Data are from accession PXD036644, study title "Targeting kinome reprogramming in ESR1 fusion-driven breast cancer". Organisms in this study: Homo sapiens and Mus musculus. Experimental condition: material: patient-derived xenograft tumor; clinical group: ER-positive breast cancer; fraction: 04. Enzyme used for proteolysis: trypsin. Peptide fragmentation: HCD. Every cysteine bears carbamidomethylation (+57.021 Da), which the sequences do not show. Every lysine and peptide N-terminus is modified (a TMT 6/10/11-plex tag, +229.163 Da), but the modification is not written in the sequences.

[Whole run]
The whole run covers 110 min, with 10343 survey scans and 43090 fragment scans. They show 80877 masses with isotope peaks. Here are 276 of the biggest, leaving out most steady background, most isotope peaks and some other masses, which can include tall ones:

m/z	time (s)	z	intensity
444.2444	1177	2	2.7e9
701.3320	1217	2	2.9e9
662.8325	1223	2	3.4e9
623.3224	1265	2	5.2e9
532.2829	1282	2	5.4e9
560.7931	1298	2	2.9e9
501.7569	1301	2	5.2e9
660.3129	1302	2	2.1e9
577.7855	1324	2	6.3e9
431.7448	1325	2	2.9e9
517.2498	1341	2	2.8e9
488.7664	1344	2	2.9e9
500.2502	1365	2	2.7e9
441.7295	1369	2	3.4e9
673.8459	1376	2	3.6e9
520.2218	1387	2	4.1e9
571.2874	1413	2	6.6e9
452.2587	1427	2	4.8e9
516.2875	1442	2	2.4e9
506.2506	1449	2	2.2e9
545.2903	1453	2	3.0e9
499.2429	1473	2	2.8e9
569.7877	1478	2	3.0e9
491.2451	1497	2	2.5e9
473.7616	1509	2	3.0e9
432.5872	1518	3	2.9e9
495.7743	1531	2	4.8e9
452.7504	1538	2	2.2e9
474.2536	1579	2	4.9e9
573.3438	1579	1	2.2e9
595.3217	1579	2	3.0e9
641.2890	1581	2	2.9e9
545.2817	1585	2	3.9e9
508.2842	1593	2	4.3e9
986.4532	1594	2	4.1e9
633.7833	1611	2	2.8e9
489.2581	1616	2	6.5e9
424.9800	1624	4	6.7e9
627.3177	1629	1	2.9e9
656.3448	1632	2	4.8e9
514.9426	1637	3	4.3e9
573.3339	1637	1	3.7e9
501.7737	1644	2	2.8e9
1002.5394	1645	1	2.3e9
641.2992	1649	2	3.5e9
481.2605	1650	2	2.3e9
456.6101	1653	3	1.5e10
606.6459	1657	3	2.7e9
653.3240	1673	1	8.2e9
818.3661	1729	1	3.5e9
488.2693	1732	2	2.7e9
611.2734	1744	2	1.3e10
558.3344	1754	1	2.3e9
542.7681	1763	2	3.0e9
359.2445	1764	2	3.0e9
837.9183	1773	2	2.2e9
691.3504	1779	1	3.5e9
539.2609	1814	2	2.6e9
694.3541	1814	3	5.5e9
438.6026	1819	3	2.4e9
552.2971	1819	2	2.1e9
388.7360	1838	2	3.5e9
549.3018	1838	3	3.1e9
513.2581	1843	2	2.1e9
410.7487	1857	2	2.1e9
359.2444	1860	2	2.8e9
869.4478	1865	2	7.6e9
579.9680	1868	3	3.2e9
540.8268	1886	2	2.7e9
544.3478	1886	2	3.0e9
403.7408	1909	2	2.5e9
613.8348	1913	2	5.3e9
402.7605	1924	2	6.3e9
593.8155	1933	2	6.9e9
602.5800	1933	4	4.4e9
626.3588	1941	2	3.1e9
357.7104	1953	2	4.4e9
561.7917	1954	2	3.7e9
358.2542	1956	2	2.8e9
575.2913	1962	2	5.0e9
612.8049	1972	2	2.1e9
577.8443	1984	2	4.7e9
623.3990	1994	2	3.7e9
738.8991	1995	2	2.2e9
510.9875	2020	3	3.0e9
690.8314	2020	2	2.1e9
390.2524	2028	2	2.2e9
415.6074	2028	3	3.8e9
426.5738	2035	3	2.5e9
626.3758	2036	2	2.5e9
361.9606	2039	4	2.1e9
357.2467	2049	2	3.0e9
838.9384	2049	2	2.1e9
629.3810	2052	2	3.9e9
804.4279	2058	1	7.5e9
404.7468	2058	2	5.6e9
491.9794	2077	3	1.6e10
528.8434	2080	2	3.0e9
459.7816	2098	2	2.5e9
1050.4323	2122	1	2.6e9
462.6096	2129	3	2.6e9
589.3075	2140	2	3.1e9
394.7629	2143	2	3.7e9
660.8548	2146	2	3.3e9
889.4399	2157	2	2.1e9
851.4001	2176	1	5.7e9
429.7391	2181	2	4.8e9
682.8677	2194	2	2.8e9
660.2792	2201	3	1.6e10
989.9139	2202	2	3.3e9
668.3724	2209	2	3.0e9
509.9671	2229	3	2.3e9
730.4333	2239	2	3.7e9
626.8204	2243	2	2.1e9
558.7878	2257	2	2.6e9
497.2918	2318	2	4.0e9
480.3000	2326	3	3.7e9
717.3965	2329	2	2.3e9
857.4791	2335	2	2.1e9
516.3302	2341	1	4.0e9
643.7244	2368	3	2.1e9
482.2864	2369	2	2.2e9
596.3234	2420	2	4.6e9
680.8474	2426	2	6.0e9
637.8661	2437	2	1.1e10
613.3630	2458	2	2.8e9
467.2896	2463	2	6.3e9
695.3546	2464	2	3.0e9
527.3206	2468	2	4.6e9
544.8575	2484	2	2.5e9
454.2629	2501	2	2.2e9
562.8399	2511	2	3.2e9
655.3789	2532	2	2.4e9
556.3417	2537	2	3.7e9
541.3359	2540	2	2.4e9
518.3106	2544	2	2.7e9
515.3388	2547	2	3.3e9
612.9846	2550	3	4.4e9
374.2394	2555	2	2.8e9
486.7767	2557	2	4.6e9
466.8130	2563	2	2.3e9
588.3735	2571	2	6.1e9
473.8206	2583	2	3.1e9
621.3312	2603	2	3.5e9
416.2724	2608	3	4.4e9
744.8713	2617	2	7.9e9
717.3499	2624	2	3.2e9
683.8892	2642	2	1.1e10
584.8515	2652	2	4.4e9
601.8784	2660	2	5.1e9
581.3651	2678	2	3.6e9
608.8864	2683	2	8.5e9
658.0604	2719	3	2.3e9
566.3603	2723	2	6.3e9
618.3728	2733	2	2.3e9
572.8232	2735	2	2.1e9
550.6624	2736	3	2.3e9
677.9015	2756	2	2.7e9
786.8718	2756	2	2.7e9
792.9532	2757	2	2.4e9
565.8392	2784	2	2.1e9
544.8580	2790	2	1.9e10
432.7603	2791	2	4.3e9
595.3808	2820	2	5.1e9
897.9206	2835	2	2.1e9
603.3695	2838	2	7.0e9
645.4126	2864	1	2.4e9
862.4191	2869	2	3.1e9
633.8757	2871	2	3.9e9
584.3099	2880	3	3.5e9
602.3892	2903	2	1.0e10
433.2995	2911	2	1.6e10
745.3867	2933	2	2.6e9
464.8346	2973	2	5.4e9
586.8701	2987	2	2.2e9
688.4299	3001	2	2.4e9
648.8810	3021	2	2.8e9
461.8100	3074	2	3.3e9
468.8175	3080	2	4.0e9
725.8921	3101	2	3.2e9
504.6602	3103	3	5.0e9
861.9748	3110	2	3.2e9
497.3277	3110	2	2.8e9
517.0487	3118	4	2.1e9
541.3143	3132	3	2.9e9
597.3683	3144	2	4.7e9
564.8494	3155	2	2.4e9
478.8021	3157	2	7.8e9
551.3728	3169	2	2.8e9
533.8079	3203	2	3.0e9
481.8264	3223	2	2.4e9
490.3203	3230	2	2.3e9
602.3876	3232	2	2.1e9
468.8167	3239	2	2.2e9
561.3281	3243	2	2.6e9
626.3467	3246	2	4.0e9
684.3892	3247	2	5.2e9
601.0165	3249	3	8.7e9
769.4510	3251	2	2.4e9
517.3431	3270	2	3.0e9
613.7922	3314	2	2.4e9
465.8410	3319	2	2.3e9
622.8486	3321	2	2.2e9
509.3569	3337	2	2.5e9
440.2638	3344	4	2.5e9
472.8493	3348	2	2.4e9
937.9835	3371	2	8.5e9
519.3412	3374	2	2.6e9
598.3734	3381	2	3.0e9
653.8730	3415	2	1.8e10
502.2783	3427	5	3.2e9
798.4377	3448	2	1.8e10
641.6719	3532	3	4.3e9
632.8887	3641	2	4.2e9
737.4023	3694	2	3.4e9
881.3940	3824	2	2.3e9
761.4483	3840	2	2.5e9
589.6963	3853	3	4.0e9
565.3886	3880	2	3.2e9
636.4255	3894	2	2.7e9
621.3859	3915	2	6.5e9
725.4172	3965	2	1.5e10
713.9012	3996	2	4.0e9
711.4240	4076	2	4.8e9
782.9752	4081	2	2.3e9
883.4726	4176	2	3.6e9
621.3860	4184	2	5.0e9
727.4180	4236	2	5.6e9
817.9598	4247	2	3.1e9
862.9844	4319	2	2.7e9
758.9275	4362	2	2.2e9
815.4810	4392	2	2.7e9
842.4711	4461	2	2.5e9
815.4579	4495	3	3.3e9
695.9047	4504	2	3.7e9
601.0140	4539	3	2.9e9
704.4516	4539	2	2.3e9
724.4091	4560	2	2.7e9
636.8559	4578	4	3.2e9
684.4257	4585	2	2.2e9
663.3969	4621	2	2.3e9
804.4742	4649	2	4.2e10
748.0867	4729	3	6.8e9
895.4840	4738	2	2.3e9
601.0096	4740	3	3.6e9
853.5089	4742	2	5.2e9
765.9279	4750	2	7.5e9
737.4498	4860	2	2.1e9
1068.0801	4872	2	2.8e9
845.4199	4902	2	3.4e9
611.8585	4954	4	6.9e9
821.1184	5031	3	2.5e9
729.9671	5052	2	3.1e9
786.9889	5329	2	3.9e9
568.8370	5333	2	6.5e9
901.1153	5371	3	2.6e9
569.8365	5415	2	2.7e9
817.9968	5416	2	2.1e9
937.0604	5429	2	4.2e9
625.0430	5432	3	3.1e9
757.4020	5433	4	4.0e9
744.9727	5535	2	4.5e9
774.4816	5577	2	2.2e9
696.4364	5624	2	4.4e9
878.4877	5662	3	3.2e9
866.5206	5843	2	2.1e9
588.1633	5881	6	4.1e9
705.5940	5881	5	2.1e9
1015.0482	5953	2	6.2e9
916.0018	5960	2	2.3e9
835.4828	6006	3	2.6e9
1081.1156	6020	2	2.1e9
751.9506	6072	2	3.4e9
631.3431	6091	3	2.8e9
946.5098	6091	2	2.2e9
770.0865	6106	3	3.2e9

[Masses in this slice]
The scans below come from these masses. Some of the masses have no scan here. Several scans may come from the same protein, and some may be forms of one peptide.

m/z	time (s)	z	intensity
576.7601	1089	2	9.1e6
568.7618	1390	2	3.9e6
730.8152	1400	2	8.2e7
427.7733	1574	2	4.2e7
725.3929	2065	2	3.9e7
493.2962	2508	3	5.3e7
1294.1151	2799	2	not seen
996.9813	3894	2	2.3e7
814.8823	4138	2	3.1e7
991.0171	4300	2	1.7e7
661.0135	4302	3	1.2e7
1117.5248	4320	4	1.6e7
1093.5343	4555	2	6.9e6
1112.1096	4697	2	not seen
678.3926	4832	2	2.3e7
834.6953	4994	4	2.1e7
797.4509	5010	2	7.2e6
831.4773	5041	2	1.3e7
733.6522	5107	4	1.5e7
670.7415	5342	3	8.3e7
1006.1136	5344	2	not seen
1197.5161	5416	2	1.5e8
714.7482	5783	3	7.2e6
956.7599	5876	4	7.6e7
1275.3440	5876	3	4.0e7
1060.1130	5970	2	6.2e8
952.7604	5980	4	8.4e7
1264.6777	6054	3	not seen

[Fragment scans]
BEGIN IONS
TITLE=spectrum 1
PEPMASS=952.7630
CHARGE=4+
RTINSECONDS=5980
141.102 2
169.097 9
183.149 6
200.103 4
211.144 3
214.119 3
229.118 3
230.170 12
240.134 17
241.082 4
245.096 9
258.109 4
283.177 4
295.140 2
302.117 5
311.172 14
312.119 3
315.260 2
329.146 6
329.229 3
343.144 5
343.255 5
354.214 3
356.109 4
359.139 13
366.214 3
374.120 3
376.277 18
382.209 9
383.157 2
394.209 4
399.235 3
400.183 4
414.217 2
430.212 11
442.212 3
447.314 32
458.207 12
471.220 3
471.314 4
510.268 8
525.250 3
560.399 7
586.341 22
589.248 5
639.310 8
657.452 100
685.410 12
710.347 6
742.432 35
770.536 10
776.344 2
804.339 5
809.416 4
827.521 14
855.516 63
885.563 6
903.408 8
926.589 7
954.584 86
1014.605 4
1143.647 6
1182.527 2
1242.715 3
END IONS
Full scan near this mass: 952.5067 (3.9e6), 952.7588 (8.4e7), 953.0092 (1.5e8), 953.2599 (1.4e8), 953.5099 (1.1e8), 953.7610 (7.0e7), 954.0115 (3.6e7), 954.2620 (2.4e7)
Marked peaks: y1 (376.28) | y2 (447.31) | y3 (560.40) | y4 (657.45) | y4++ (329.23) | y5 (770.54) | y6 (885.56) | y7 (1014.61) | y8 (1143.65) | y9 (1242.72) | b1 (343.26) | b2 (471.31) | b3 (586.34) | b4 (685.41) | b5 (742.43) | b6 (855.52) | b7 (954.58) | a1 (315.26) | a6 (827.52) | a7 (926.59) | int(PA-CO) (141.10) | int(PA) (169.10) | int(IP-CO) (183.15) | int(AQ) (200.10) | int(IP) (211.14) | int(GGV) (214.12) | int(VE) (229.12) | int(PAA) (240.13) | int(QE) (258.11) | int(PAAA) (311.17) | int(AQE) (329.15) | int(PMGG) (343.14) | int(EED-H2O) (356.11) | int(EED) (374.12) | int(PAAAA) (382.21) | int(QDVG) (400.18) | int(PMGGV) (442.21) | int(PAAAAQ) (510.27) | int(PMGGVM(ox)) (589.25) | cleaved tag (230.17)
Shortlist:
#1 IQDVGLVPMGGVM(ox)SGAVPAAAAQEAVEEDIPIAK (confidence 0.45)
#2 IQDVGLVPM(ox)GGVMSGAVPAAAAQEAVEEDIPIAK (confidence 0.45)
These differ only in where the modification sits.

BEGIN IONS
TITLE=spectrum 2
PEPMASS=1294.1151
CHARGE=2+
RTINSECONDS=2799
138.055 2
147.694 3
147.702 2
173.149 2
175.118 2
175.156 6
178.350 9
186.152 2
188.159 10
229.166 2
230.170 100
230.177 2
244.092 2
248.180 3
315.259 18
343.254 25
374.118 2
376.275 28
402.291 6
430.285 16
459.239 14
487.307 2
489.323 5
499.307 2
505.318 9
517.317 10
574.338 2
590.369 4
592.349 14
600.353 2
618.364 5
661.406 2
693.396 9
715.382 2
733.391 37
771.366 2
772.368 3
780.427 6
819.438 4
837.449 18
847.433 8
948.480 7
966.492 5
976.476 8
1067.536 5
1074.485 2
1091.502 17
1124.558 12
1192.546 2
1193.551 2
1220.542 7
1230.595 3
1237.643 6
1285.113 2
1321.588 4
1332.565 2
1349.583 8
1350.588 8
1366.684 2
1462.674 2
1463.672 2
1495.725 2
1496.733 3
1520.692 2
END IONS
Marked peaks: y1 (376.28) | y2 (505.32) | y3 (592.35) | y4 (693.40) | y5 (780.43) | y6 (837.45) | y7 (966.49) | y8 (1067.54) | y9 (1124.56) | y10 (1237.64) | y11 (1366.68) | y12 (1495.73) | b1 (343.25) | b2 (430.29) | b3 (517.32) | b4 (618.36) | b5 (733.39) | b6 (847.43) | b7 (976.48) | b8 (1091.50) | b9 (1220.54) | b10 (1349.58) | b11 (1462.67) | y2-H2O (487.31) | y3-H2O (574.34) | y6-H2O (819.44) | y7-H2O (948.48) | b3-H2O (499.31) | b4-H2O (600.35) | b5-H2O (715.38) | b8-NH3 (1074.49) | b10-NH3 (1332.57) | a1 (315.26) | a2 (402.29) | a3 (489.32) | a4 (590.37) | a9 (1192.55) | a10 (1321.59) | parent-NH3++ (1285.11) | int(NE) (244.09) | int(EDE) (374.12) | cleaved tag (230.17) | a9 isotope (1193.55) | b10 isotope (1350.59) | b11 isotope (1463.67) | y12 isotope (1496.73)
Shortlist:
#1 LSSTDNEDEELGTEGSTSEK at M+1 (confidence 0.99)

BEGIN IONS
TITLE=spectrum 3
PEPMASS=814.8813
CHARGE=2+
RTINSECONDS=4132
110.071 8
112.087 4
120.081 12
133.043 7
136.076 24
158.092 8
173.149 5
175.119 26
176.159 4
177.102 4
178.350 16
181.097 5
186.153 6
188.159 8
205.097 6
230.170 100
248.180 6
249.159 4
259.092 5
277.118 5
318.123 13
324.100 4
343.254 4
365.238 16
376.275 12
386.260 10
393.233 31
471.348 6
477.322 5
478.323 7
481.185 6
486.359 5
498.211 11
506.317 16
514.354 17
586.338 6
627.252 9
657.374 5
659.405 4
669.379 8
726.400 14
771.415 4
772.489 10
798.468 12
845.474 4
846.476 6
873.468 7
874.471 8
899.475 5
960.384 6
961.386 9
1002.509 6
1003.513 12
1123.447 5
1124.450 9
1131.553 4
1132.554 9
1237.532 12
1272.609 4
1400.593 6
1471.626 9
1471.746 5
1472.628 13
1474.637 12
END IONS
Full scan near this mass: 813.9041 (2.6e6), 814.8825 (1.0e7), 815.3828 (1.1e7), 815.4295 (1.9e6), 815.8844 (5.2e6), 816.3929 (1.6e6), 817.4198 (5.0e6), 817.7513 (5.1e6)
Marked peaks: y1 (175.12) | y3 (498.21) | y4 (627.25) | y7 (960.38) | y8 (1123.45) | b1 (393.23) | b2 (506.32) | b3 (669.38) | b4 (726.40) | b5 (873.47) | b6 (1002.51) | b7 (1131.55) | y1-NH3 (158.09) | y2-NH3 (318.12) | y3-NH3 (481.19) | a1 (365.24) | a2 (478.32) | a5 (845.47) | immonium R-NH3 (112.09) | immonium F (120.08) | immonium C(cam) (133.04) | immonium Y (136.08) | cleaved tag (230.17) | b5 isotope (874.47)
Shortlist:
#1 YLYGFEEYCR (confidence 0.99)

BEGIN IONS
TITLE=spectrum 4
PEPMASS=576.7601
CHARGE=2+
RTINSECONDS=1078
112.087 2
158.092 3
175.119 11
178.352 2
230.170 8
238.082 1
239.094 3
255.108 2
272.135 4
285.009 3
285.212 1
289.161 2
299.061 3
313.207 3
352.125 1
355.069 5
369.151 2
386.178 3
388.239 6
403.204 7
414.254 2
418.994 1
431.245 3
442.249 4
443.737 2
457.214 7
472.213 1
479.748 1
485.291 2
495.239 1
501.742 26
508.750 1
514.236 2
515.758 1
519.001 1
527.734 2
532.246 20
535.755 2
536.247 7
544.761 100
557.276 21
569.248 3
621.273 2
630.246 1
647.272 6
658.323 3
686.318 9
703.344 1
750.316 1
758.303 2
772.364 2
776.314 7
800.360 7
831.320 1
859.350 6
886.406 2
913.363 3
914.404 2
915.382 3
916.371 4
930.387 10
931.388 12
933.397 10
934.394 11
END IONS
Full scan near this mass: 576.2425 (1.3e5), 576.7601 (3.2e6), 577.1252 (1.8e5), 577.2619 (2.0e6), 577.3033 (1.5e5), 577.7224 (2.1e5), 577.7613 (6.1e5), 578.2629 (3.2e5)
Marked peaks: y1 (175.12) | y2 (289.16) | y3 (403.20) | y4 (532.25) | y5 (647.27) | y6 (776.31) | b3 (621.27) | b4 (750.32) | y1-NH3 (158.09) | y2-NH3 (272.14) | y3-NH3 (386.18) | y4-H2O (514.24) | y5-NH3 (630.25) | y6-H2O (758.30) | b2-CH4SO (442.25) | b3-CH4SO (557.28) | b4-CH4SO (686.32) | b5-CH4SO (800.36) | b6-CH4SO (914.40) | parent-CH4SO++ (544.76) | immonium R-NH3 (112.09) | cleaved tag (230.17)
Shortlist:
#1 M(ox)EDENNR (confidence 0.99)

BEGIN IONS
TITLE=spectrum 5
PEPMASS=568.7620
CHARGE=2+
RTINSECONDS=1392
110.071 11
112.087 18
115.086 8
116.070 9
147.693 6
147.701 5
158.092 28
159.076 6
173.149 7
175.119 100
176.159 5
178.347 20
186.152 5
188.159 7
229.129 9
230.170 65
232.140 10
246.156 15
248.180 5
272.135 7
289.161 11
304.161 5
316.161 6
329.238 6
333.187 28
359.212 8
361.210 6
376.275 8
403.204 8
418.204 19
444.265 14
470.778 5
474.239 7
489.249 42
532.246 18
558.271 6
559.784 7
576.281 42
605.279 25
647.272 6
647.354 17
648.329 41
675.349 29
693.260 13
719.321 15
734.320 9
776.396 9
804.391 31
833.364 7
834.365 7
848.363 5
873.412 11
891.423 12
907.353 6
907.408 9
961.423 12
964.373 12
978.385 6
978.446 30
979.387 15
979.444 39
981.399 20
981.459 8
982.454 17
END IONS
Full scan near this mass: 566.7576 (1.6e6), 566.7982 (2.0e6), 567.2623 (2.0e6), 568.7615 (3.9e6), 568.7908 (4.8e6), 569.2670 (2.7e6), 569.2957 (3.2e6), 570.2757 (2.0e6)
Compared with scan 4, the neutral mass is about 16.00 Da lighter. Shared peaks include scan 4's y1, y2, y3, y4 and y5. Moved by the same mass: that scan's b3 to 605.28, b4 to 734.32.
Marked peaks: y1 (175.12) | y2 (289.16) | y3 (403.20) | y4 (532.25) | y5 (647.27) | b1 (361.21) | b3 (605.28) | b4 (734.32) | b5 (848.36) | y1-NH3 (158.09) | y2-NH3 (272.14) | immonium R-NH3 (112.09) | cleaved tag (230.17)
Shortlist:
#1 MEDENNR (confidence 0.99)

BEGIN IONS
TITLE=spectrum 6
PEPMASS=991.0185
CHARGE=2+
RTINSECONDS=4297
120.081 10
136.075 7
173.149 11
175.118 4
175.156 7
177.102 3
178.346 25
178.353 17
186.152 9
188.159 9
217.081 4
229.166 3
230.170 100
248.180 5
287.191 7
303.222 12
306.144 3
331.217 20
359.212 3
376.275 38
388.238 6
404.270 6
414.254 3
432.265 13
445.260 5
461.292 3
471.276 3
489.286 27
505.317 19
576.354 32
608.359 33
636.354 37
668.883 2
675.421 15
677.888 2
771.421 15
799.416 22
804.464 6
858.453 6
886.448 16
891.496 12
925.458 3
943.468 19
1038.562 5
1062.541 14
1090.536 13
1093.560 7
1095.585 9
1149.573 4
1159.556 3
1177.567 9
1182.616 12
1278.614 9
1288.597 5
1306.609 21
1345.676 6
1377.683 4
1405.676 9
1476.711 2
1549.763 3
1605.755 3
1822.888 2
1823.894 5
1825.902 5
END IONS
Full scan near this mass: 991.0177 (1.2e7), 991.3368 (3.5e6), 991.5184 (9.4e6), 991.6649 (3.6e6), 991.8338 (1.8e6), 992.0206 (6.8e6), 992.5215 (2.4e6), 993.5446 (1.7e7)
Marked peaks: y1 (376.28) | y2 (505.32) | y3 (576.35) | y4 (675.42) | y5 (804.46) | y6 (891.50) | y7 (1038.56) | y8 (1095.59) | y9 (1182.62) | y10 (1345.68) | y12 (1549.76) | b1 (331.22) | b2 (432.27) | b3 (489.29) | b4 (636.35) | b5 (799.42) | b6 (886.45) | b7 (943.47) | b8 (1090.54) | b9 (1177.57) | b10 (1306.61) | b11 (1405.68) | b12 (1476.71) | b13 (1605.76) | b2-H2O (414.25) | b3-H2O (471.28) | b7-H2O (925.46) | b9-H2O (1159.56) | b10-H2O (1288.60) | a1 (303.22) | a2 (404.27) | a3 (461.29) | a4 (608.36) | a5 (771.42) | a6 (858.45) | a8 (1062.54) | a9 (1149.57) | a10 (1278.61) | a11 (1377.68) | int(SE) (217.08) | int(TGF) (306.14) | immonium F (120.08) | immonium Y (136.08) | cleaved tag (230.17)
Shortlist:
#1 TTGFYSGFSEVAEK (confidence 0.99)

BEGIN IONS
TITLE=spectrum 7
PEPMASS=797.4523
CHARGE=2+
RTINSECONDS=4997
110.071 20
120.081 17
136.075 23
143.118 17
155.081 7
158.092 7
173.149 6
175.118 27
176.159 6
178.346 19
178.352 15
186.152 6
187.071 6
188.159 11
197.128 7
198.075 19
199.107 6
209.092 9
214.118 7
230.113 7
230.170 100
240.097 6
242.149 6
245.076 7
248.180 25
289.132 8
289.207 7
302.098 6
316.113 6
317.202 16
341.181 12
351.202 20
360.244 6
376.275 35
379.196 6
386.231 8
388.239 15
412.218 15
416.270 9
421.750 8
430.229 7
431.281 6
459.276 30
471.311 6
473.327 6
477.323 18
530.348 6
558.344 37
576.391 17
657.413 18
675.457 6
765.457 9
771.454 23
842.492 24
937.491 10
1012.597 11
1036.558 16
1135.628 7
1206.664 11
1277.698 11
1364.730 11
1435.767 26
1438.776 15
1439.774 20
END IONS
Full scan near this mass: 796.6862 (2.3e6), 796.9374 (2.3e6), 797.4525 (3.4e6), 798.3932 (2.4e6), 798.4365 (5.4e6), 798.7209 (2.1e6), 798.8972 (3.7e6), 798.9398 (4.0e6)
Marked peaks: y1 (175.12) | y8 (937.49) | y9 (1036.56) | y10 (1135.63) | y11 (1206.66) | y12 (1277.70) | b1 (317.20) | b2 (388.24) | b3 (459.28) | b4 (558.34) | b5 (657.41) | b6 (771.45) | b7 (842.49) | b9 (1012.60) | y1-NH3 (158.09) | y2-NH3 (289.13) | a1 (289.21) | a2 (360.24) | a3 (431.28) | a4 (530.35) | int(AAV) (242.15) | immonium Y (136.08) | cleaved tag (230.17)
Shortlist:
#1 SAAVVNAIGLYMR (confidence 0.99)

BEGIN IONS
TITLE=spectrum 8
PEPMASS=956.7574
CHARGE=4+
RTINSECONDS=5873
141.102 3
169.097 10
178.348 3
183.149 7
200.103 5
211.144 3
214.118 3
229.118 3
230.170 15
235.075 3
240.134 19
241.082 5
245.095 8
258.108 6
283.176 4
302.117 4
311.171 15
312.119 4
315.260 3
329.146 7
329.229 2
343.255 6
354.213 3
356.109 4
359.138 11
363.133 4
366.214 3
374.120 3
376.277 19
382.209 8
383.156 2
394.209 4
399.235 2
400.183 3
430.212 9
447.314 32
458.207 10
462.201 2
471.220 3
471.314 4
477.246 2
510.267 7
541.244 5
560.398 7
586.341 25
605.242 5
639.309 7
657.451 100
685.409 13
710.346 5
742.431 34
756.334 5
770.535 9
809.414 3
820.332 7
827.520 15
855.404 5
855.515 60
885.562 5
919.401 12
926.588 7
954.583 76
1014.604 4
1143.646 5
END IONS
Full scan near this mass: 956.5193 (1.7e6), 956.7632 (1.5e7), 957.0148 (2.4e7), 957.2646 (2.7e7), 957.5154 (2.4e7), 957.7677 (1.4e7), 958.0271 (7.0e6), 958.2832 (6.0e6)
Marked peaks: y1 (376.28) | y2 (447.31) | y3 (560.40) | y4 (657.45) | y4++ (329.23) | y5 (770.54) | y6 (885.56) | y7 (1014.60) | y8 (1143.65) | b1 (343.26) | b2 (471.31) | b3 (586.34) | b4 (685.41) | b5 (742.43) | b6 (855.52) | b7 (954.58) | a1 (315.26) | a6 (827.52) | a7 (926.59) | int(PA-CO) (141.10) | int(PA) (169.10) | int(IP-CO) (183.15) | int(AQ) (200.10) | int(IP) (211.14) | int(GGV) (214.12) | int(VE) (229.12) | int(M(ox)S) (235.08) | int(PAA) (240.13) | int(PM(ox)) (245.10) | int(QE) (258.11) | int(PM(ox)G) (302.12) | int(PAAA) (311.17) | int(AQE) (329.15) | int(EED-H2O) (356.11) | int(PM(ox)GG) (359.14) | int(M(ox)SGA) (363.13) | int(EED) (374.12) | int(PAAAA) (382.21) | int(QDVG) (400.18) | int(PM(ox)GGV) (458.21) | int(PAAAAQ) (510.27) | int(PM(ox)GGVM(ox)) (605.24) | cleaved tag (230.17)
Shortlist:
#1 IQDVGLVPM(ox)GGVM(ox)SGAVPAAAAQEAVEEDIPIAK (confidence 0.90)

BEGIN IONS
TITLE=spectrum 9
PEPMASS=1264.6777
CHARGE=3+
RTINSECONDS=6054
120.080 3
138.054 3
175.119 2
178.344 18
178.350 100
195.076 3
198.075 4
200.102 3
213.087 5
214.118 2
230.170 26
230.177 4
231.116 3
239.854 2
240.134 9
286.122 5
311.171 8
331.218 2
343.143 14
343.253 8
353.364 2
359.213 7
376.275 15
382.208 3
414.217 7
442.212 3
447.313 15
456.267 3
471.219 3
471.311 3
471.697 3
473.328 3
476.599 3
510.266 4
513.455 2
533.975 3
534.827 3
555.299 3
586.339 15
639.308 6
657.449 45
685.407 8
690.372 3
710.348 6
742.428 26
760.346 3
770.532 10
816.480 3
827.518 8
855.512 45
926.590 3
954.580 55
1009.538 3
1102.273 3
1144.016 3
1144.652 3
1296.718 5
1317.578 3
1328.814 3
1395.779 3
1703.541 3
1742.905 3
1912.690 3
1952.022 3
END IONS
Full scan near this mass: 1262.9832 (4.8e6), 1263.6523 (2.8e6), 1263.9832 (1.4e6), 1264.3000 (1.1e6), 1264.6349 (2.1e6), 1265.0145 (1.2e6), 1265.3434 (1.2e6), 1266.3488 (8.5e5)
Relative to scan 8, the neutral mass is about 31.99 Da lighter. The peaks in common include scan 8's b4, b5, b6, b7, y1, y2, y4 and y5.
Marked peaks: y1 (376.28) | y2 (447.31) | y4 (657.45) | y5 (770.53) | b1 (343.25) | b2 (471.31) | b3 (586.34) | b4 (685.41) | b5 (742.43) | b6 (855.51) | b7 (954.58) | b11 (1296.72) | b12 (1395.78) | a6 (827.52) | a7 (926.59) | int(AQ) (200.10) | int(GGV) (214.12) | int(VM) (231.12) | int(PAA) (240.13) | int(PMG) (286.12) | int(PAAA) (311.17) | int(PMGG) (343.14) | int(PAAAA) (382.21) | int(PMGGV) (442.21) | int(PAAAAQ) (510.27) | cleaved tag (230.17)
Shortlist:
#1 IQDVGLVPMGGVMSGAVPAAAAQEAVEEDIPIAK (confidence 0.90)

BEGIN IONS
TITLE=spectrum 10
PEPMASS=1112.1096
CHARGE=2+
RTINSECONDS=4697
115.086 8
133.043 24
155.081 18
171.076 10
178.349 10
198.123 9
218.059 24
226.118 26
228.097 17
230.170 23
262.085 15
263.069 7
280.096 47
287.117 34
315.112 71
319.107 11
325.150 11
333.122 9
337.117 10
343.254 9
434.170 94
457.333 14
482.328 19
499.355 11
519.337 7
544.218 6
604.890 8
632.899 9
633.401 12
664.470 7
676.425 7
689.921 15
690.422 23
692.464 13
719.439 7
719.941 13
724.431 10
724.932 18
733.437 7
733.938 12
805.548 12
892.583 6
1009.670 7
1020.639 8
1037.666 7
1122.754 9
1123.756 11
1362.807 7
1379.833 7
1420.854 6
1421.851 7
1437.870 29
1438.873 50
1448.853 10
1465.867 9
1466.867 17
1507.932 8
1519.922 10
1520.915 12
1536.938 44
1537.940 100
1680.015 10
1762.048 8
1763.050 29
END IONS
Marked peaks: y2 (280.10) | y3 (337.12) | y4 (434.17) | b1 (343.25) | b2 (499.36) | b7 (1037.67) | b10++ (632.90) | b11++ (689.92) | b12 (1465.87) | b12++ (733.44) | y2-H2O (262.09) | y3-H2O (319.11) | y5-H2O (544.22) | b2-NH3 (482.33) | b4-NH3 (692.46) | b5-NH3 (805.55) | b6-NH3 (892.58) | b7-NH3 (1020.64) | b12-H2O++ (724.43) | a7 (1009.67) | a12 (1437.87) | int(PGC) (315.11) | immonium C(cam) (133.04) | cleaved tag (230.17) | b10++ isotope (633.40) | b11++ isotope (690.42) | b12-H2O++ isotope (724.93) | b12++ isotope (733.94) | a12 isotope (1438.87)
Shortlist:
#1 LRPLLSQLGGNSVPQPGCT (confidence 0.99)

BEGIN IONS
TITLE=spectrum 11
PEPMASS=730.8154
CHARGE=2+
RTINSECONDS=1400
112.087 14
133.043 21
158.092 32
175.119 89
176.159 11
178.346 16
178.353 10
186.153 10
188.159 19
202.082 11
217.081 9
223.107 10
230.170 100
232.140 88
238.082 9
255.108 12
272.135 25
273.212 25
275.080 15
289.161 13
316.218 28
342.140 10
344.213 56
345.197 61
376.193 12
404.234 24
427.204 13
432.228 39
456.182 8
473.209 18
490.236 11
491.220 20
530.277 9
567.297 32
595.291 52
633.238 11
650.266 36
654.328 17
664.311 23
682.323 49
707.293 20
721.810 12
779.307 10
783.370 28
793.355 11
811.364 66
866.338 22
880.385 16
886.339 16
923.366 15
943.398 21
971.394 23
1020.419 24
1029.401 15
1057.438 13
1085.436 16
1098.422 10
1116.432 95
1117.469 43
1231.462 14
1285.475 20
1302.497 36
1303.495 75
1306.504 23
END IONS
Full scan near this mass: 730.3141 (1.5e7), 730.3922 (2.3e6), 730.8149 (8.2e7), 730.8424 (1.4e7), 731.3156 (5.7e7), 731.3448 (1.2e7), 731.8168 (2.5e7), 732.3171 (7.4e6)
Marked peaks: y1 (175.12) | y2 (289.16) | y3 (376.19) | y4 (490.24) | y5 (650.27) | y6 (779.31) | y7 (866.34) | y8 (1029.40) | y9 (1116.43) | b1 (345.20) | b2 (432.23) | b3 (595.29) | b4 (682.32) | b5 (811.36) | b6 (971.39) | b7 (1085.44) | y1-NH3 (158.09) | y2-NH3 (272.14) | y4-NH3 (473.21) | y5-NH3 (633.24) | y9-H2O (1098.42) | b4-H2O (664.31) | b5-H2O (793.36) | a2 (404.23) | a3 (567.30) | a4 (654.33) | a5 (783.37) | a6 (943.40) | a7 (1057.44) | parent-H2O++ (721.81) | int(NS) (202.08) | int(SE) (217.08) | int(CN) (275.08) | immonium R-NH3 (112.09) | immonium C(cam) (133.04) | cleaved tag (230.17)
Shortlist:
#1 DSYSECNSNR (confidence 0.99)
Probable second peptide in the scan: NPPSESEGSDGR, charge 2, m/z 730.84; its peaks: y2 (232.14) | y5 (491.22) | y7 (707.29) | y9 (923.37) | y10 (1020.42) | y11 (1117.47)

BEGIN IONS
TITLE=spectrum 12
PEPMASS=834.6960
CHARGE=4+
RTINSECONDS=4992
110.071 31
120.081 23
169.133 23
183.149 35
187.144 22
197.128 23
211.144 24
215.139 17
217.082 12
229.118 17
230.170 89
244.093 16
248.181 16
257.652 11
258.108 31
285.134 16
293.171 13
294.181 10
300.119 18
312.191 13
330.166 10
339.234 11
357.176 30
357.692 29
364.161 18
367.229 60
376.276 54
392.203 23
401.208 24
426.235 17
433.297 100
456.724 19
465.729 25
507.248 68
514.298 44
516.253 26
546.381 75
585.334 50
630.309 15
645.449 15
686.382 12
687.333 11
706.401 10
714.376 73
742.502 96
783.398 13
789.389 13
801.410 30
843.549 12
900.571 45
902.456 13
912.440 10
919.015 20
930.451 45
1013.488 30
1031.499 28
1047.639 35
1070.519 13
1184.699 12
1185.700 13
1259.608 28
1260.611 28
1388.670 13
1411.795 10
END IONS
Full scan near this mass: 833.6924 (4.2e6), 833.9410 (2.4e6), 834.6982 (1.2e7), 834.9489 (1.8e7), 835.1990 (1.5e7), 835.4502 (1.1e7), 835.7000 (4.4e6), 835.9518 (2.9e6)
Marked peaks: y1 (376.28) | y2 (433.30) | y3 (546.38) | y4 (645.45) | y5 (742.50) | y6 (843.55) | y7 (900.57) | y8 (1047.64) | y9 (1184.70) | b1 (367.23) | b2 (514.30) | b2++ (257.65) | b3 (585.33) | b3++ (293.17) | b4 (714.38) | b4++ (357.69) | b5 (801.41) | b5++ (401.21) | b6 (930.45) | b6++ (465.73) | b7 (1031.50) | b7++ (516.25) | b9 (1259.61) | b9++ (630.31) | b5-H2O (783.40) | b5-H2O++ (392.20) | b6-H2O (912.44) | b6-H2O++ (456.72) | b7-H2O (1013.49) | b7-H2O++ (507.25) | a1 (339.23) | a4 (686.38) | a6 (902.46) | int(PV-CO) (169.13) | int(LP-CO) (183.15) | int(TL-CO) (187.14) | int(PV) (197.13) | int(LP) (211.14) | int(TL) (215.14) | int(ES) (217.08) | int(LD) (229.12) | int(DQ) (244.09) | int(HF) (285.13) | int(PLT-H2O) (294.18) | int(PLT) (312.19) | int(TLD) (330.17) | int(LDQ) (357.18) | int(PEH) (364.16) | int(PLTN) (426.24) | immonium H (110.07) | immonium F (120.08) | cleaved tag (230.17) | y9 isotope (1185.70) | b9 isotope (1260.61)
Shortlist:
#1 HFAESETLDQLPLTNPEHFGTPVIGK (confidence 0.99)

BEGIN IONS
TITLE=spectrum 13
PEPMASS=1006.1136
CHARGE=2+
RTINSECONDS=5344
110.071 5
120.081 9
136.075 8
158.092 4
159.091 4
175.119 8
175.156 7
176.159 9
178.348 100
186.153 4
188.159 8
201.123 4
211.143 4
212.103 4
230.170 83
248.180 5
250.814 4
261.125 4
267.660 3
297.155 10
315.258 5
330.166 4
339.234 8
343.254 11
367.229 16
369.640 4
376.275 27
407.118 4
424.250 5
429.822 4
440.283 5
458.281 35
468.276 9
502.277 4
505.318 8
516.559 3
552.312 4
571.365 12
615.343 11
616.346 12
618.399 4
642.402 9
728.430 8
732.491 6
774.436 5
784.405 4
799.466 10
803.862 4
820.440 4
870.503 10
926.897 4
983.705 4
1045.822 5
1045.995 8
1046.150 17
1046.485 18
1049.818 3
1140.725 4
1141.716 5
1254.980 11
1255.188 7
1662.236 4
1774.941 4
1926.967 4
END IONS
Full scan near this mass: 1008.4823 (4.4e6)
Marked peaks: y1 (376.28) | y2 (505.32) | y3 (618.40) | y8 (1140.73) | b1 (367.23) | b2 (468.28) | b3 (615.34) | b4 (728.43) | b5 (799.47) | b6 (870.50) | a1 (339.23) | a2 (440.28) | int(PAQ) (297.16) | immonium H (110.07) | immonium F (120.08) | cleaved tag (230.17) | b3 isotope (616.35)
Shortlist:
#1 HTFLAAPAQLLLEK at M+1 (confidence 0.99)

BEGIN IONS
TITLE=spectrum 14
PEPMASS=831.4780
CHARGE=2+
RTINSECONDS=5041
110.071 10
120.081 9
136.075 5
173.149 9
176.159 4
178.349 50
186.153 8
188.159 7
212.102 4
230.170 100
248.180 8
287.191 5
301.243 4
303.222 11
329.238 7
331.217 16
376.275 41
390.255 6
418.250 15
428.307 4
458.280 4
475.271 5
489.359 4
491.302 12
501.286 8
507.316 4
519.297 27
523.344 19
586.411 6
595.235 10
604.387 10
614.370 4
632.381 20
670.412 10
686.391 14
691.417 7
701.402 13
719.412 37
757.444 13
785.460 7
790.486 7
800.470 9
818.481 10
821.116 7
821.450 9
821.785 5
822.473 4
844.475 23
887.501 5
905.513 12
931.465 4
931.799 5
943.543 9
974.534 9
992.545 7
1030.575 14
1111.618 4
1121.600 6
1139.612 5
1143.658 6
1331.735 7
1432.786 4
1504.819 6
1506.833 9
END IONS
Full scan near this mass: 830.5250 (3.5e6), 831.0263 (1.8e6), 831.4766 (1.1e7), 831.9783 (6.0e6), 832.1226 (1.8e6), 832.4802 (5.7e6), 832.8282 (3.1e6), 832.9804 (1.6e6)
Marked peaks: y1 (376.28) | y2 (523.34) | y3 (670.41) | y4 (757.44) | y5 (844.48) | y6 (943.54) | y7 (1030.58) | y8 (1143.66) | y10 (1331.74) | b1 (331.22) | b2 (418.25) | b3 (519.30) | b4 (632.38) | b5 (719.41) | b6 (818.48) | b7 (905.51) | b8 (992.55) | b9 (1139.61) | b3-H2O (501.29) | b4-H2O (614.37) | b5-H2O (701.40) | b6-H2O (800.47) | b7-H2O (887.50) | b8-H2O (974.53) | b9-H2O (1121.60) | a1 (303.22) | a2 (390.26) | a3 (491.30) | a4 (604.39) | a5 (691.42) | a6 (790.49) | a9 (1111.62) | parent-H2O++ (822.47) | immonium F (120.08) | cleaved tag (230.17)
Shortlist:
#1 TSTLSVSSFFK (confidence 0.99)

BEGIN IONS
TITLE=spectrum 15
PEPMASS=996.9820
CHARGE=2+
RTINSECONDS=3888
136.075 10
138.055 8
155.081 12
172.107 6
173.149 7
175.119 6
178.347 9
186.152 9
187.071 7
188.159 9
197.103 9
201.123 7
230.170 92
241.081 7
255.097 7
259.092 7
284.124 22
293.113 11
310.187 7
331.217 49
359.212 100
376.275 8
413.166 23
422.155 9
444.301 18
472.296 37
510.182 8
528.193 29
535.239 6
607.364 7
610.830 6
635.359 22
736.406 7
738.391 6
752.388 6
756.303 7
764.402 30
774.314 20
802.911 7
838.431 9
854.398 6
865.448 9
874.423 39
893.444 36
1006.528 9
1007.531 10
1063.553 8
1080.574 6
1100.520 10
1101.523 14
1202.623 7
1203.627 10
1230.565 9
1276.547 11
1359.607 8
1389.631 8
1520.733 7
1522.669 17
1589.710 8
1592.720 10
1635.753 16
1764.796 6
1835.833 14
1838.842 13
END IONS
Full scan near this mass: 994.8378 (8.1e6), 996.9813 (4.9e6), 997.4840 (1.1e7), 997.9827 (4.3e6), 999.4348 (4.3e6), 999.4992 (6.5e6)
Marked peaks: y7 (774.31) | y10 (1100.52) | b1 (359.21) | b2 (472.30) | b3 (635.36) | b4 (764.40) | b5 (893.44) | b6 (1006.53) | b7 (1063.55) | y7-H2O (756.30) | b8-NH3 (1202.62) | a1 (331.22) | a2 (444.30) | a3 (607.36) | a4 (736.41) | a5 (865.45) | int(PGE) (284.12) | int(PGEE) (413.17) | int(YEE) (422.16) | int(PGEED) (528.19) | int(IYEE) (535.24) | immonium Y (136.08) | cleaved tag (230.17) | b6 isotope (1007.53) | b8-NH3 isotope (1203.63)
Shortlist:
#1 EIYEELGRPGEEDLD (confidence 0.99)

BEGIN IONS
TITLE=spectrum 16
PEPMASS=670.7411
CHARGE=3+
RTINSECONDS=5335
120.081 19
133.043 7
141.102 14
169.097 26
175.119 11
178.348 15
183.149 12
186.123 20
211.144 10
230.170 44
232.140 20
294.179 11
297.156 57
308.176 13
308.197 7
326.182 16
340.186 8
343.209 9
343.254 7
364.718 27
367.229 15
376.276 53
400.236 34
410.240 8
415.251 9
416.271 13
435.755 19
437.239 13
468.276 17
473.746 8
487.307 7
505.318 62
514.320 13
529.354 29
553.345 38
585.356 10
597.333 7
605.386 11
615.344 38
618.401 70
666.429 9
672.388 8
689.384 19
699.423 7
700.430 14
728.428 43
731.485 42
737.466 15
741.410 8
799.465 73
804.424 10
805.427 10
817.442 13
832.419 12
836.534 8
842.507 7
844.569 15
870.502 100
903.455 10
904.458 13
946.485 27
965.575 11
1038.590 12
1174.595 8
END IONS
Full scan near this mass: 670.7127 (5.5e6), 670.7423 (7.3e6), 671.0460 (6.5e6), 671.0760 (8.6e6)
Marked peaks: y1 (376.28) | y2 (505.32) | y3 (618.40) | y4 (731.49) | y5 (844.57) | b1 (367.23) | b2 (468.28) | b3 (615.34) | b3++ (308.18) | b4 (728.43) | b4++ (364.72) | b5 (799.47) | b5++ (400.24) | b6 (870.50) | b6++ (435.76) | b8 (1038.59) | y2-H2O (487.31) | b3-H2O (597.33) | a4 (700.43) | a6 (842.51) | int(AP-CO) (141.10) | int(AP) (169.10) | int(PAQ) (297.16) | int(PAQL) (410.24) | immonium F (120.08) | cleaved tag (230.17)
Shortlist:
#1 HTFLAAPAQLLLEK (confidence 0.99)

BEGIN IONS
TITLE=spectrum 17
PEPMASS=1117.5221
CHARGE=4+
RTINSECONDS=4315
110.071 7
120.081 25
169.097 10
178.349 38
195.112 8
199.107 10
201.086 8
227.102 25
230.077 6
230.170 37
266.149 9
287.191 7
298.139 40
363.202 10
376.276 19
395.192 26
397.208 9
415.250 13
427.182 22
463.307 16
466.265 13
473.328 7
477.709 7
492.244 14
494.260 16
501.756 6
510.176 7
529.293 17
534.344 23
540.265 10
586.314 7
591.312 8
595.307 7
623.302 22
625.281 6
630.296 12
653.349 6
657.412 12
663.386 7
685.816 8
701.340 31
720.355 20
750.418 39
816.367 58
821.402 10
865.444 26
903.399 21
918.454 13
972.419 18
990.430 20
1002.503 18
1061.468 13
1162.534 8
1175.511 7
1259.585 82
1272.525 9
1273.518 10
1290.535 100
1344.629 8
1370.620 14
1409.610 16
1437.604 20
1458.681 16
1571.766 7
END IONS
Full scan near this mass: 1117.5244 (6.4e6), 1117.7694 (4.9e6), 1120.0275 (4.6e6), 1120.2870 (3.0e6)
Marked peaks: y1 (376.28) | y2 (463.31) | y3 (534.34) | y4 (663.39) | y5 (750.42) | y6 (865.44) | y7 (1002.50) | y7++ (501.76) | y8 (1162.53) | y9 (1259.59) | y9++ (630.30) | y11 (1458.68) | y12 (1571.77) | b1 (287.19) | b2 (415.25) | b3 (529.29) | b4 (586.31) | b5 (701.34) | b6 (816.37) | b7 (903.40) | b8 (990.43) | b9 (1061.47) | b11 (1175.51) | b12 (1290.54) | b13 (1437.60) | y10-NH3 (1370.62) | y10-NH3++ (685.82) | b8-H2O (972.42) | b12-H2O (1272.53) | b12-NH3 (1273.52) | a13 (1409.61) | int(PA) (169.10) | int(PP) (195.11) | int(PT) (199.11) | int(AE) (201.09) | int(EP) (227.10) | int(GGD) (230.08) | int(PPA) (266.15) | int(PAE) (298.14) | int(PPPA) (363.20) | int(PPAE) (395.19) | int(PAEV) (397.21) | int(PEAE) (427.18) | int(PPPAE) (492.24) | int(PPAEV) (494.26) | int(PCHD) (510.18) | int(PEAEL) (540.27) | int(PPPAEV) (591.31) | int(PPAEVE) (623.30) | int(PTPEAE) (625.28) | int(PEAELL) (653.35) | immonium H (110.07) | immonium F (120.08) | cleaved tag (230.17)
Shortlist:
#1 GQNGDDSSAGGDFPPPAEVEPTPEAELLAQPCHDSEASK at M+2 (confidence 0.99)

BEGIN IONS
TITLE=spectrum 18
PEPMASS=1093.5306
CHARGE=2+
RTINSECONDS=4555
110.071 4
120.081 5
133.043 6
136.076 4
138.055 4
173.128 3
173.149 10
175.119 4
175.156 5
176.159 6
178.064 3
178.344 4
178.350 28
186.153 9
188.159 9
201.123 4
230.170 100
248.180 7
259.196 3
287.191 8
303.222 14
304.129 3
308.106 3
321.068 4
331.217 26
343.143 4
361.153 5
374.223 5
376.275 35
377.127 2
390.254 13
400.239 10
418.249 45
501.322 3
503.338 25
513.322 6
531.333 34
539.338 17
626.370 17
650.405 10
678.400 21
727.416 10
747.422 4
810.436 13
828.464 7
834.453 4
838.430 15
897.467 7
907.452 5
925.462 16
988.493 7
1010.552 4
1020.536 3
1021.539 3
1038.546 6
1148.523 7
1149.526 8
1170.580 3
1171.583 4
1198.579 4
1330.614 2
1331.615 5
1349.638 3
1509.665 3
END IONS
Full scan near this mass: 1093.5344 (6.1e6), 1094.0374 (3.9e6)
Marked peaks: y1 (376.28) | y2 (539.34) | y3 (626.37) | y4 (727.42) | y5 (828.46) | y6 (988.49) | y7 (1148.52) | b1 (331.22) | b2 (418.25) | b3 (531.33) | b4 (678.40) | b5 (838.43) | b6 (925.46) | b7 (1038.55) | b8 (1198.58) | y9-NH3 (1331.62) | b2-H2O (400.24) | b3-H2O (513.32) | b6-H2O (907.45) | b7-H2O (1020.54) | a1 (303.22) | a2 (390.25) | a3 (503.34) | a4 (650.41) | a5 (810.44) | a6 (897.47) | a7 (1010.55) | a8 (1170.58) | int(SL-CO) (173.13) | int(SL) (201.12) | int(FC) (308.11) | int(CC) (321.07) | int(CSL-H2O) (343.14) | int(CSL) (361.15) | immonium F (120.08) | immonium C(cam) (133.04) | immonium Y (136.08) | cleaved tag (230.17) | b7-H2O isotope (1021.54) | y7 isotope (1149.53) | a8 isotope (1171.58)
Shortlist:
#1 TSLFCSLCCTTSYK (confidence 0.99)

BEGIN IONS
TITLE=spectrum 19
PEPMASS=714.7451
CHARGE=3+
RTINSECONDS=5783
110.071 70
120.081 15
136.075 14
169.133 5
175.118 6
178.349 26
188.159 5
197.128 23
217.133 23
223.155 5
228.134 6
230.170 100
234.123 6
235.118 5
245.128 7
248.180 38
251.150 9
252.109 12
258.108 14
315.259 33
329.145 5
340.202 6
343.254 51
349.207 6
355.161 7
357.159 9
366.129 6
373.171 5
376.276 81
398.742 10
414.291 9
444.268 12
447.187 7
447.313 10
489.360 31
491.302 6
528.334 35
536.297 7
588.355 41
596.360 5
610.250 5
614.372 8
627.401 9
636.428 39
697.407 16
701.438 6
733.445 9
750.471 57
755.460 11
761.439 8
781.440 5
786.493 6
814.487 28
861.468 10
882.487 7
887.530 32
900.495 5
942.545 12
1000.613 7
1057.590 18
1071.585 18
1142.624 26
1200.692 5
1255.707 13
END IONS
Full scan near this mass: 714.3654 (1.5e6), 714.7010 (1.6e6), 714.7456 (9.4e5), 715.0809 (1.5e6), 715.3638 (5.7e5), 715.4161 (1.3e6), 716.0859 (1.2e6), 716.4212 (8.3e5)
Marked peaks: y1 (376.28) | y2 (489.36) | y3 (636.43) | y4 (750.47) | y5 (887.53) | y5++ (444.27) | y6 (1000.61) | y8 (1200.69) | y14++ (900.50) | b1 (343.25) | b4 (614.37) | b6 (814.49) | b7 (942.55) | b8 (1071.59) | b9 (1142.62) | b10 (1255.71) | y4-NH3 (733.45) | b4-H2O (596.36) | b5-H2O (697.41) | a1 (315.26) | a6 (786.49) | int(LH-CO) (223.16) | int(VQ) (228.13) | int(LH) (251.15) | int(HN) (252.11) | int(QE) (258.11) | int(QEA) (329.15) | int(PSST) (373.17) | immonium H (110.07) | immonium F (120.08) | cleaved tag (230.17)
Shortlist:
#1 IPSSTVQEALHNFLK (confidence 0.99)

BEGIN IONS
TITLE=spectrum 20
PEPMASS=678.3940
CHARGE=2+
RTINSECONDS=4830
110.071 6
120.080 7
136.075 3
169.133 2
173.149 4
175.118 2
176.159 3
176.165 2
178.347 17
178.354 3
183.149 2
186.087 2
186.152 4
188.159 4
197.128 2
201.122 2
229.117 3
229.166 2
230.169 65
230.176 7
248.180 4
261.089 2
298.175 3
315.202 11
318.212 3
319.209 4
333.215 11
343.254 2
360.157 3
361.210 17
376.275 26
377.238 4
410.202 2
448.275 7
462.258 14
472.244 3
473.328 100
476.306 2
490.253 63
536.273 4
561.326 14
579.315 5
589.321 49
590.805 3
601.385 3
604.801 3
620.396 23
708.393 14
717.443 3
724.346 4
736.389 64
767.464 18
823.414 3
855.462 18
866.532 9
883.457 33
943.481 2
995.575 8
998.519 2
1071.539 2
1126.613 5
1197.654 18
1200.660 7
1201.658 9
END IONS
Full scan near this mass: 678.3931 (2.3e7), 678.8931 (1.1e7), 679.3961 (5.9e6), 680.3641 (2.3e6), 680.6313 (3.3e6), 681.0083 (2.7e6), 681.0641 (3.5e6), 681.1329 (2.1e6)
Marked peaks: y1 (376.28) | y2 (473.33) | y3 (620.40) | y4 (767.46) | y5 (866.53) | y6 (995.58) | b1 (361.21) | b2 (490.25) | b3 (589.32) | b4 (736.39) | b5 (883.46) | b2-H2O (472.24) | a1 (333.22) | a2 (462.26) | a3 (561.33) | a4 (708.39) | a5 (855.46) | int(EV-CO) (201.12) | int(EV) (229.12) | immonium F (120.08) | cleaved tag (230.17)
Shortlist:
#1 MEVFFPK (confidence 0.99)

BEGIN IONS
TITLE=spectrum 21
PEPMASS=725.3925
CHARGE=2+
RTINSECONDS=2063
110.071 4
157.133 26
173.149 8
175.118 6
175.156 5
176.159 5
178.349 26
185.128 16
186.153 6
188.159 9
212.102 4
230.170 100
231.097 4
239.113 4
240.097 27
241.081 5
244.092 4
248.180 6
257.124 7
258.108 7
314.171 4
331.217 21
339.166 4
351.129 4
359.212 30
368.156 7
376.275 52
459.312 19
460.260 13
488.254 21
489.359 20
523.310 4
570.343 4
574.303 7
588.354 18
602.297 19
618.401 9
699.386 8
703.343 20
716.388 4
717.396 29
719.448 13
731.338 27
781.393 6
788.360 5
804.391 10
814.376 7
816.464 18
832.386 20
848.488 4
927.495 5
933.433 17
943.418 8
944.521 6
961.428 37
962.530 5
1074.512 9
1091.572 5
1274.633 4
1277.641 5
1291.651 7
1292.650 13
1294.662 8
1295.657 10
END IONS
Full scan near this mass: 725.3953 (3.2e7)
Marked peaks: y1 (376.28) | y2 (489.36) | y3 (618.40) | y4 (719.45) | y5 (848.49) | y6 (962.53) | y7 (1091.57) | b1 (359.21) | b2 (488.25) | b3 (602.30) | b4 (731.34) | b5 (832.39) | b6 (961.43) | b7 (1074.51) | y6-H2O (944.52) | b5-H2O (814.38) | b6-H2O (943.42) | a1 (331.22) | a2 (460.26) | a3 (574.30) | a4 (703.34) | a5 (804.39) | a6 (933.43) | parent-H2O++ (716.39) | cleaved tag (230.17)
Shortlist:
#1 EENETEIK (confidence 0.99)

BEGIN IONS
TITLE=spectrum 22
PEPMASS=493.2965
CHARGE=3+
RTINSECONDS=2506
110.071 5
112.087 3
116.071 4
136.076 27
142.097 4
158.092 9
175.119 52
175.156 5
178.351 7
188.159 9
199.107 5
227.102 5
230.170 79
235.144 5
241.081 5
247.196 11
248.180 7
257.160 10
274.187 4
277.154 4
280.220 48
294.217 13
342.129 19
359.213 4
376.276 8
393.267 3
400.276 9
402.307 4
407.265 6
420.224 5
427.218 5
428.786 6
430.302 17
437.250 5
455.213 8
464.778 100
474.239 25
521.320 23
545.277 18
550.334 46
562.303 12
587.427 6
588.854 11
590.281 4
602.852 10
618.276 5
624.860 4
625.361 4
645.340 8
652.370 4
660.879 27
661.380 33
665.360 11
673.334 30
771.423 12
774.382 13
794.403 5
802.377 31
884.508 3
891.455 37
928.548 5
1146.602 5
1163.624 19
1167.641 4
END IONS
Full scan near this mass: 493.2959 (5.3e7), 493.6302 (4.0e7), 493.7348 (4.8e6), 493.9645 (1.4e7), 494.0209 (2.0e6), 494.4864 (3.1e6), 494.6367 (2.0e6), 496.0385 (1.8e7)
Marked peaks: y1 (175.12) | y2 (274.19) | y3 (437.25) | y4 (550.33) | y5 (665.36) | y6 (794.40) | y7 (891.46) | b1 (587.43) | b1++ (294.22) | b3++ (407.27) | b4 (928.55) | b4++ (464.78) | b5++ (521.32) | b6++ (602.85) | y1-NH3 (158.09) | y2-NH3 (257.16) | y3-NH3 (420.22) | int(PED) (342.13) | int(PEDL) (455.21) | int(PEDLY) (618.28) | immonium R-NH3 (112.09) | immonium Y (136.08) | cleaved tag (230.17)
Shortlist:
#1 KPEDLYVR (confidence 0.99)

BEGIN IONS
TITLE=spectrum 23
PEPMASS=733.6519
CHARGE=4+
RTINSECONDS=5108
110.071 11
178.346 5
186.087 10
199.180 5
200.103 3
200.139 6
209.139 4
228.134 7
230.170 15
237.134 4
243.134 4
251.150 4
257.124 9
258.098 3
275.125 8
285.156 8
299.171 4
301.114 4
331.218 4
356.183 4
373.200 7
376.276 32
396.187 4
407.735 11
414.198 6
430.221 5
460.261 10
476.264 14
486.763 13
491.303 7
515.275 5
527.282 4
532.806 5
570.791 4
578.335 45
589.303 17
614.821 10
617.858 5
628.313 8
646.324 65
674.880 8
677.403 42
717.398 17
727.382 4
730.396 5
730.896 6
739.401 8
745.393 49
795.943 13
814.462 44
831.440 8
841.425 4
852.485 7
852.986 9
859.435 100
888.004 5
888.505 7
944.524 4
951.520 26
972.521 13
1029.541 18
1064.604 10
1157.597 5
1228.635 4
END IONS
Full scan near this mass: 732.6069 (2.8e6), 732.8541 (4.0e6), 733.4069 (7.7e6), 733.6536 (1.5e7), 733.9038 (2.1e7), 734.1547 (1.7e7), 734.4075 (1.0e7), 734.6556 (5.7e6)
Marked peaks: y1 (376.28) | y2 (491.30) | y3 (578.34) | y4 (677.40) | y5 (814.46) | y5++ (407.74) | y6 (951.52) | y6++ (476.26) | y7 (1064.60) | y7++ (532.81) | y9++ (617.86) | y10++ (674.88) | y11++ (739.40) | y12++ (795.94) | y13++ (852.49) | y14++ (888.00) | b1 (331.22) | b2 (460.26) | b3 (589.30) | b4 (646.32) | b5 (745.39) | b6 (859.44) | b7 (972.52) | b8 (1029.54) | b9 (1157.60) | b10 (1228.64) | y11-H2O++ (730.40) | b4-H2O (628.31) | b5-H2O (727.38) | b6-H2O (841.43) | a5 (717.40) | a6 (831.44) | a7 (944.52) | int(GQ) (186.09) | int(QA) (200.10) | int(NL-CO) (200.14) | int(HV-CO) (209.14) | int(NL) (228.13) | int(HV) (237.13) | int(LE) (243.13) | int(IH) (251.15) | int(GQA) (257.12) | int(HH) (275.13) | int(NLG) (285.16) | int(LGQ) (299.17) | int(ENG) (301.11) | int(LENG) (414.20) | immonium H (110.07) | cleaved tag (230.17) | y11-H2O++ isotope (730.90) | y13++ isotope (852.99) | y14++ isotope (888.51)
Shortlist:
#1 TEEGVNLGQALLENGIIHHVSDK (confidence 0.99)

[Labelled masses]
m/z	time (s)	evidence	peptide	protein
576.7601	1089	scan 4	M(ox)EDENNR	HEXIM1
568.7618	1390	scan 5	MEDENNR	HEXIM1
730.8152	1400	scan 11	DSYSECNSNR	Prex1
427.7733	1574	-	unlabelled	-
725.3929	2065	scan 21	EENETEIK	ARID4B
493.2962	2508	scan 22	KPEDLYVR	GREB1
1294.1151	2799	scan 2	LSSTDNEDEELGTEGSTSEK at M+1	GREB1
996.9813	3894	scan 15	EIYEELGRPGEEDLD	ZMYM3
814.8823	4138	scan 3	YLYGFEEYCR	ARID4B (or a close relative)
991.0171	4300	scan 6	TTGFYSGFSEVAEK	ARID4B
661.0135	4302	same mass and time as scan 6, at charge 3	TTGFYSGFSEVAEK	ARID4B
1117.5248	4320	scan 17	GQNGDDSSAGGDFPPPAEVEPTPEAELLAQPCHDSEASK at M+2	HEXIM1
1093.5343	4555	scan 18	TSLFCSLCCTTSYK	ZMYM3
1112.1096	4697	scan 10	LRPLLSQLGGNSVPQPGCT	ARHGEF1
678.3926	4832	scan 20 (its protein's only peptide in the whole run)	MEVFFPK	SERPINA10 (rests on one peptide)
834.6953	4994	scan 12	HFAESETLDQLPLTNPEHFGTPVIGK	ARID4B
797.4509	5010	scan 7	SAAVVNAIGLYMR	ARHGEF1
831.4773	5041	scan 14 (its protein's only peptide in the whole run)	TSTLSVSSFFK	DOCK8 (rests on one peptide)
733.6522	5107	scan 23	TEEGVNLGQALLENGIIHHVSDK	Prex1
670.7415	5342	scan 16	HTFLAAPAQLLLEK	GREB1
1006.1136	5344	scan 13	HTFLAAPAQLLLEK at M+1	GREB1
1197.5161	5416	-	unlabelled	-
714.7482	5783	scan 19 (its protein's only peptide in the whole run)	IPSSTVQEALHNFLK	RMDN2 (rests on one peptide)
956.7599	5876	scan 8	IQDVGLVPM(ox)GGVM(ox)SGAVPAAAAQEAVEEDIPIAK	MRPL12
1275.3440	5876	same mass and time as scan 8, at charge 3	IQDVGLVPM(ox)GGVM(ox)SGAVPAAAAQEAVEEDIPIAK	MRPL12
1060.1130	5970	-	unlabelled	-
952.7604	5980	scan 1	IQDVGLVPMGGVM(ox)SGAVPAAAAQEAVEEDIPIAK (site uncertain)	MRPL12
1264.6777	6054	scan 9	IQDVGLVPMGGVMSGAVPAAAAQEAVEEDIPIAK	MRPL12

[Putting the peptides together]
- Scans 2, 13, 16 and 22: 3 peptides of Protein GREB1 (GREB1, Q4ZG55, Homo sapiens). These scans cover residues 1094-1113, 1442-1449 and 1803-1816 of its 1949 residues.
- Scans 3, 6, 12 and 21: 4 peptides of AT-rich interactive domain-containing protein 4B (ARID4B, Q4LE39, Homo sapiens). These scans cover residues 113-138, 389-398, 430-437 and 891-904 of its 1312 residues. 1 of the peptides could also come from a close relative.
- Scans 4, 5 and 17: 2 peptides of Protein HEXIM1 (HEXIM1, O94992, Homo sapiens). These scans cover residues 91-129 and 301-307 of its 359 residues.
- Scans 7 and 10: 2 peptides of Rho guanine nucleotide exchange factor 1 (ARHGEF1, Q92888, Homo sapiens). These scans cover residues 215-227 and 894-912 of its 912 residues.
- Scans 11 and 23: 2 peptides of Phosphatidylinositol 3,4,5-trisphosphate-dependent Rac exchanger 1 protein (Prex1, Q69ZK0, Mus musculus). These scans cover residues 455-477 and 1159-1168 of its 1650 residues.
- Scans 15 and 18: 2 peptides of Zinc finger MYM-type protein 3 (ZMYM3, Q14202, Homo sapiens). These scans cover residues 520-533 and 1356-1370 of its 1370 residues.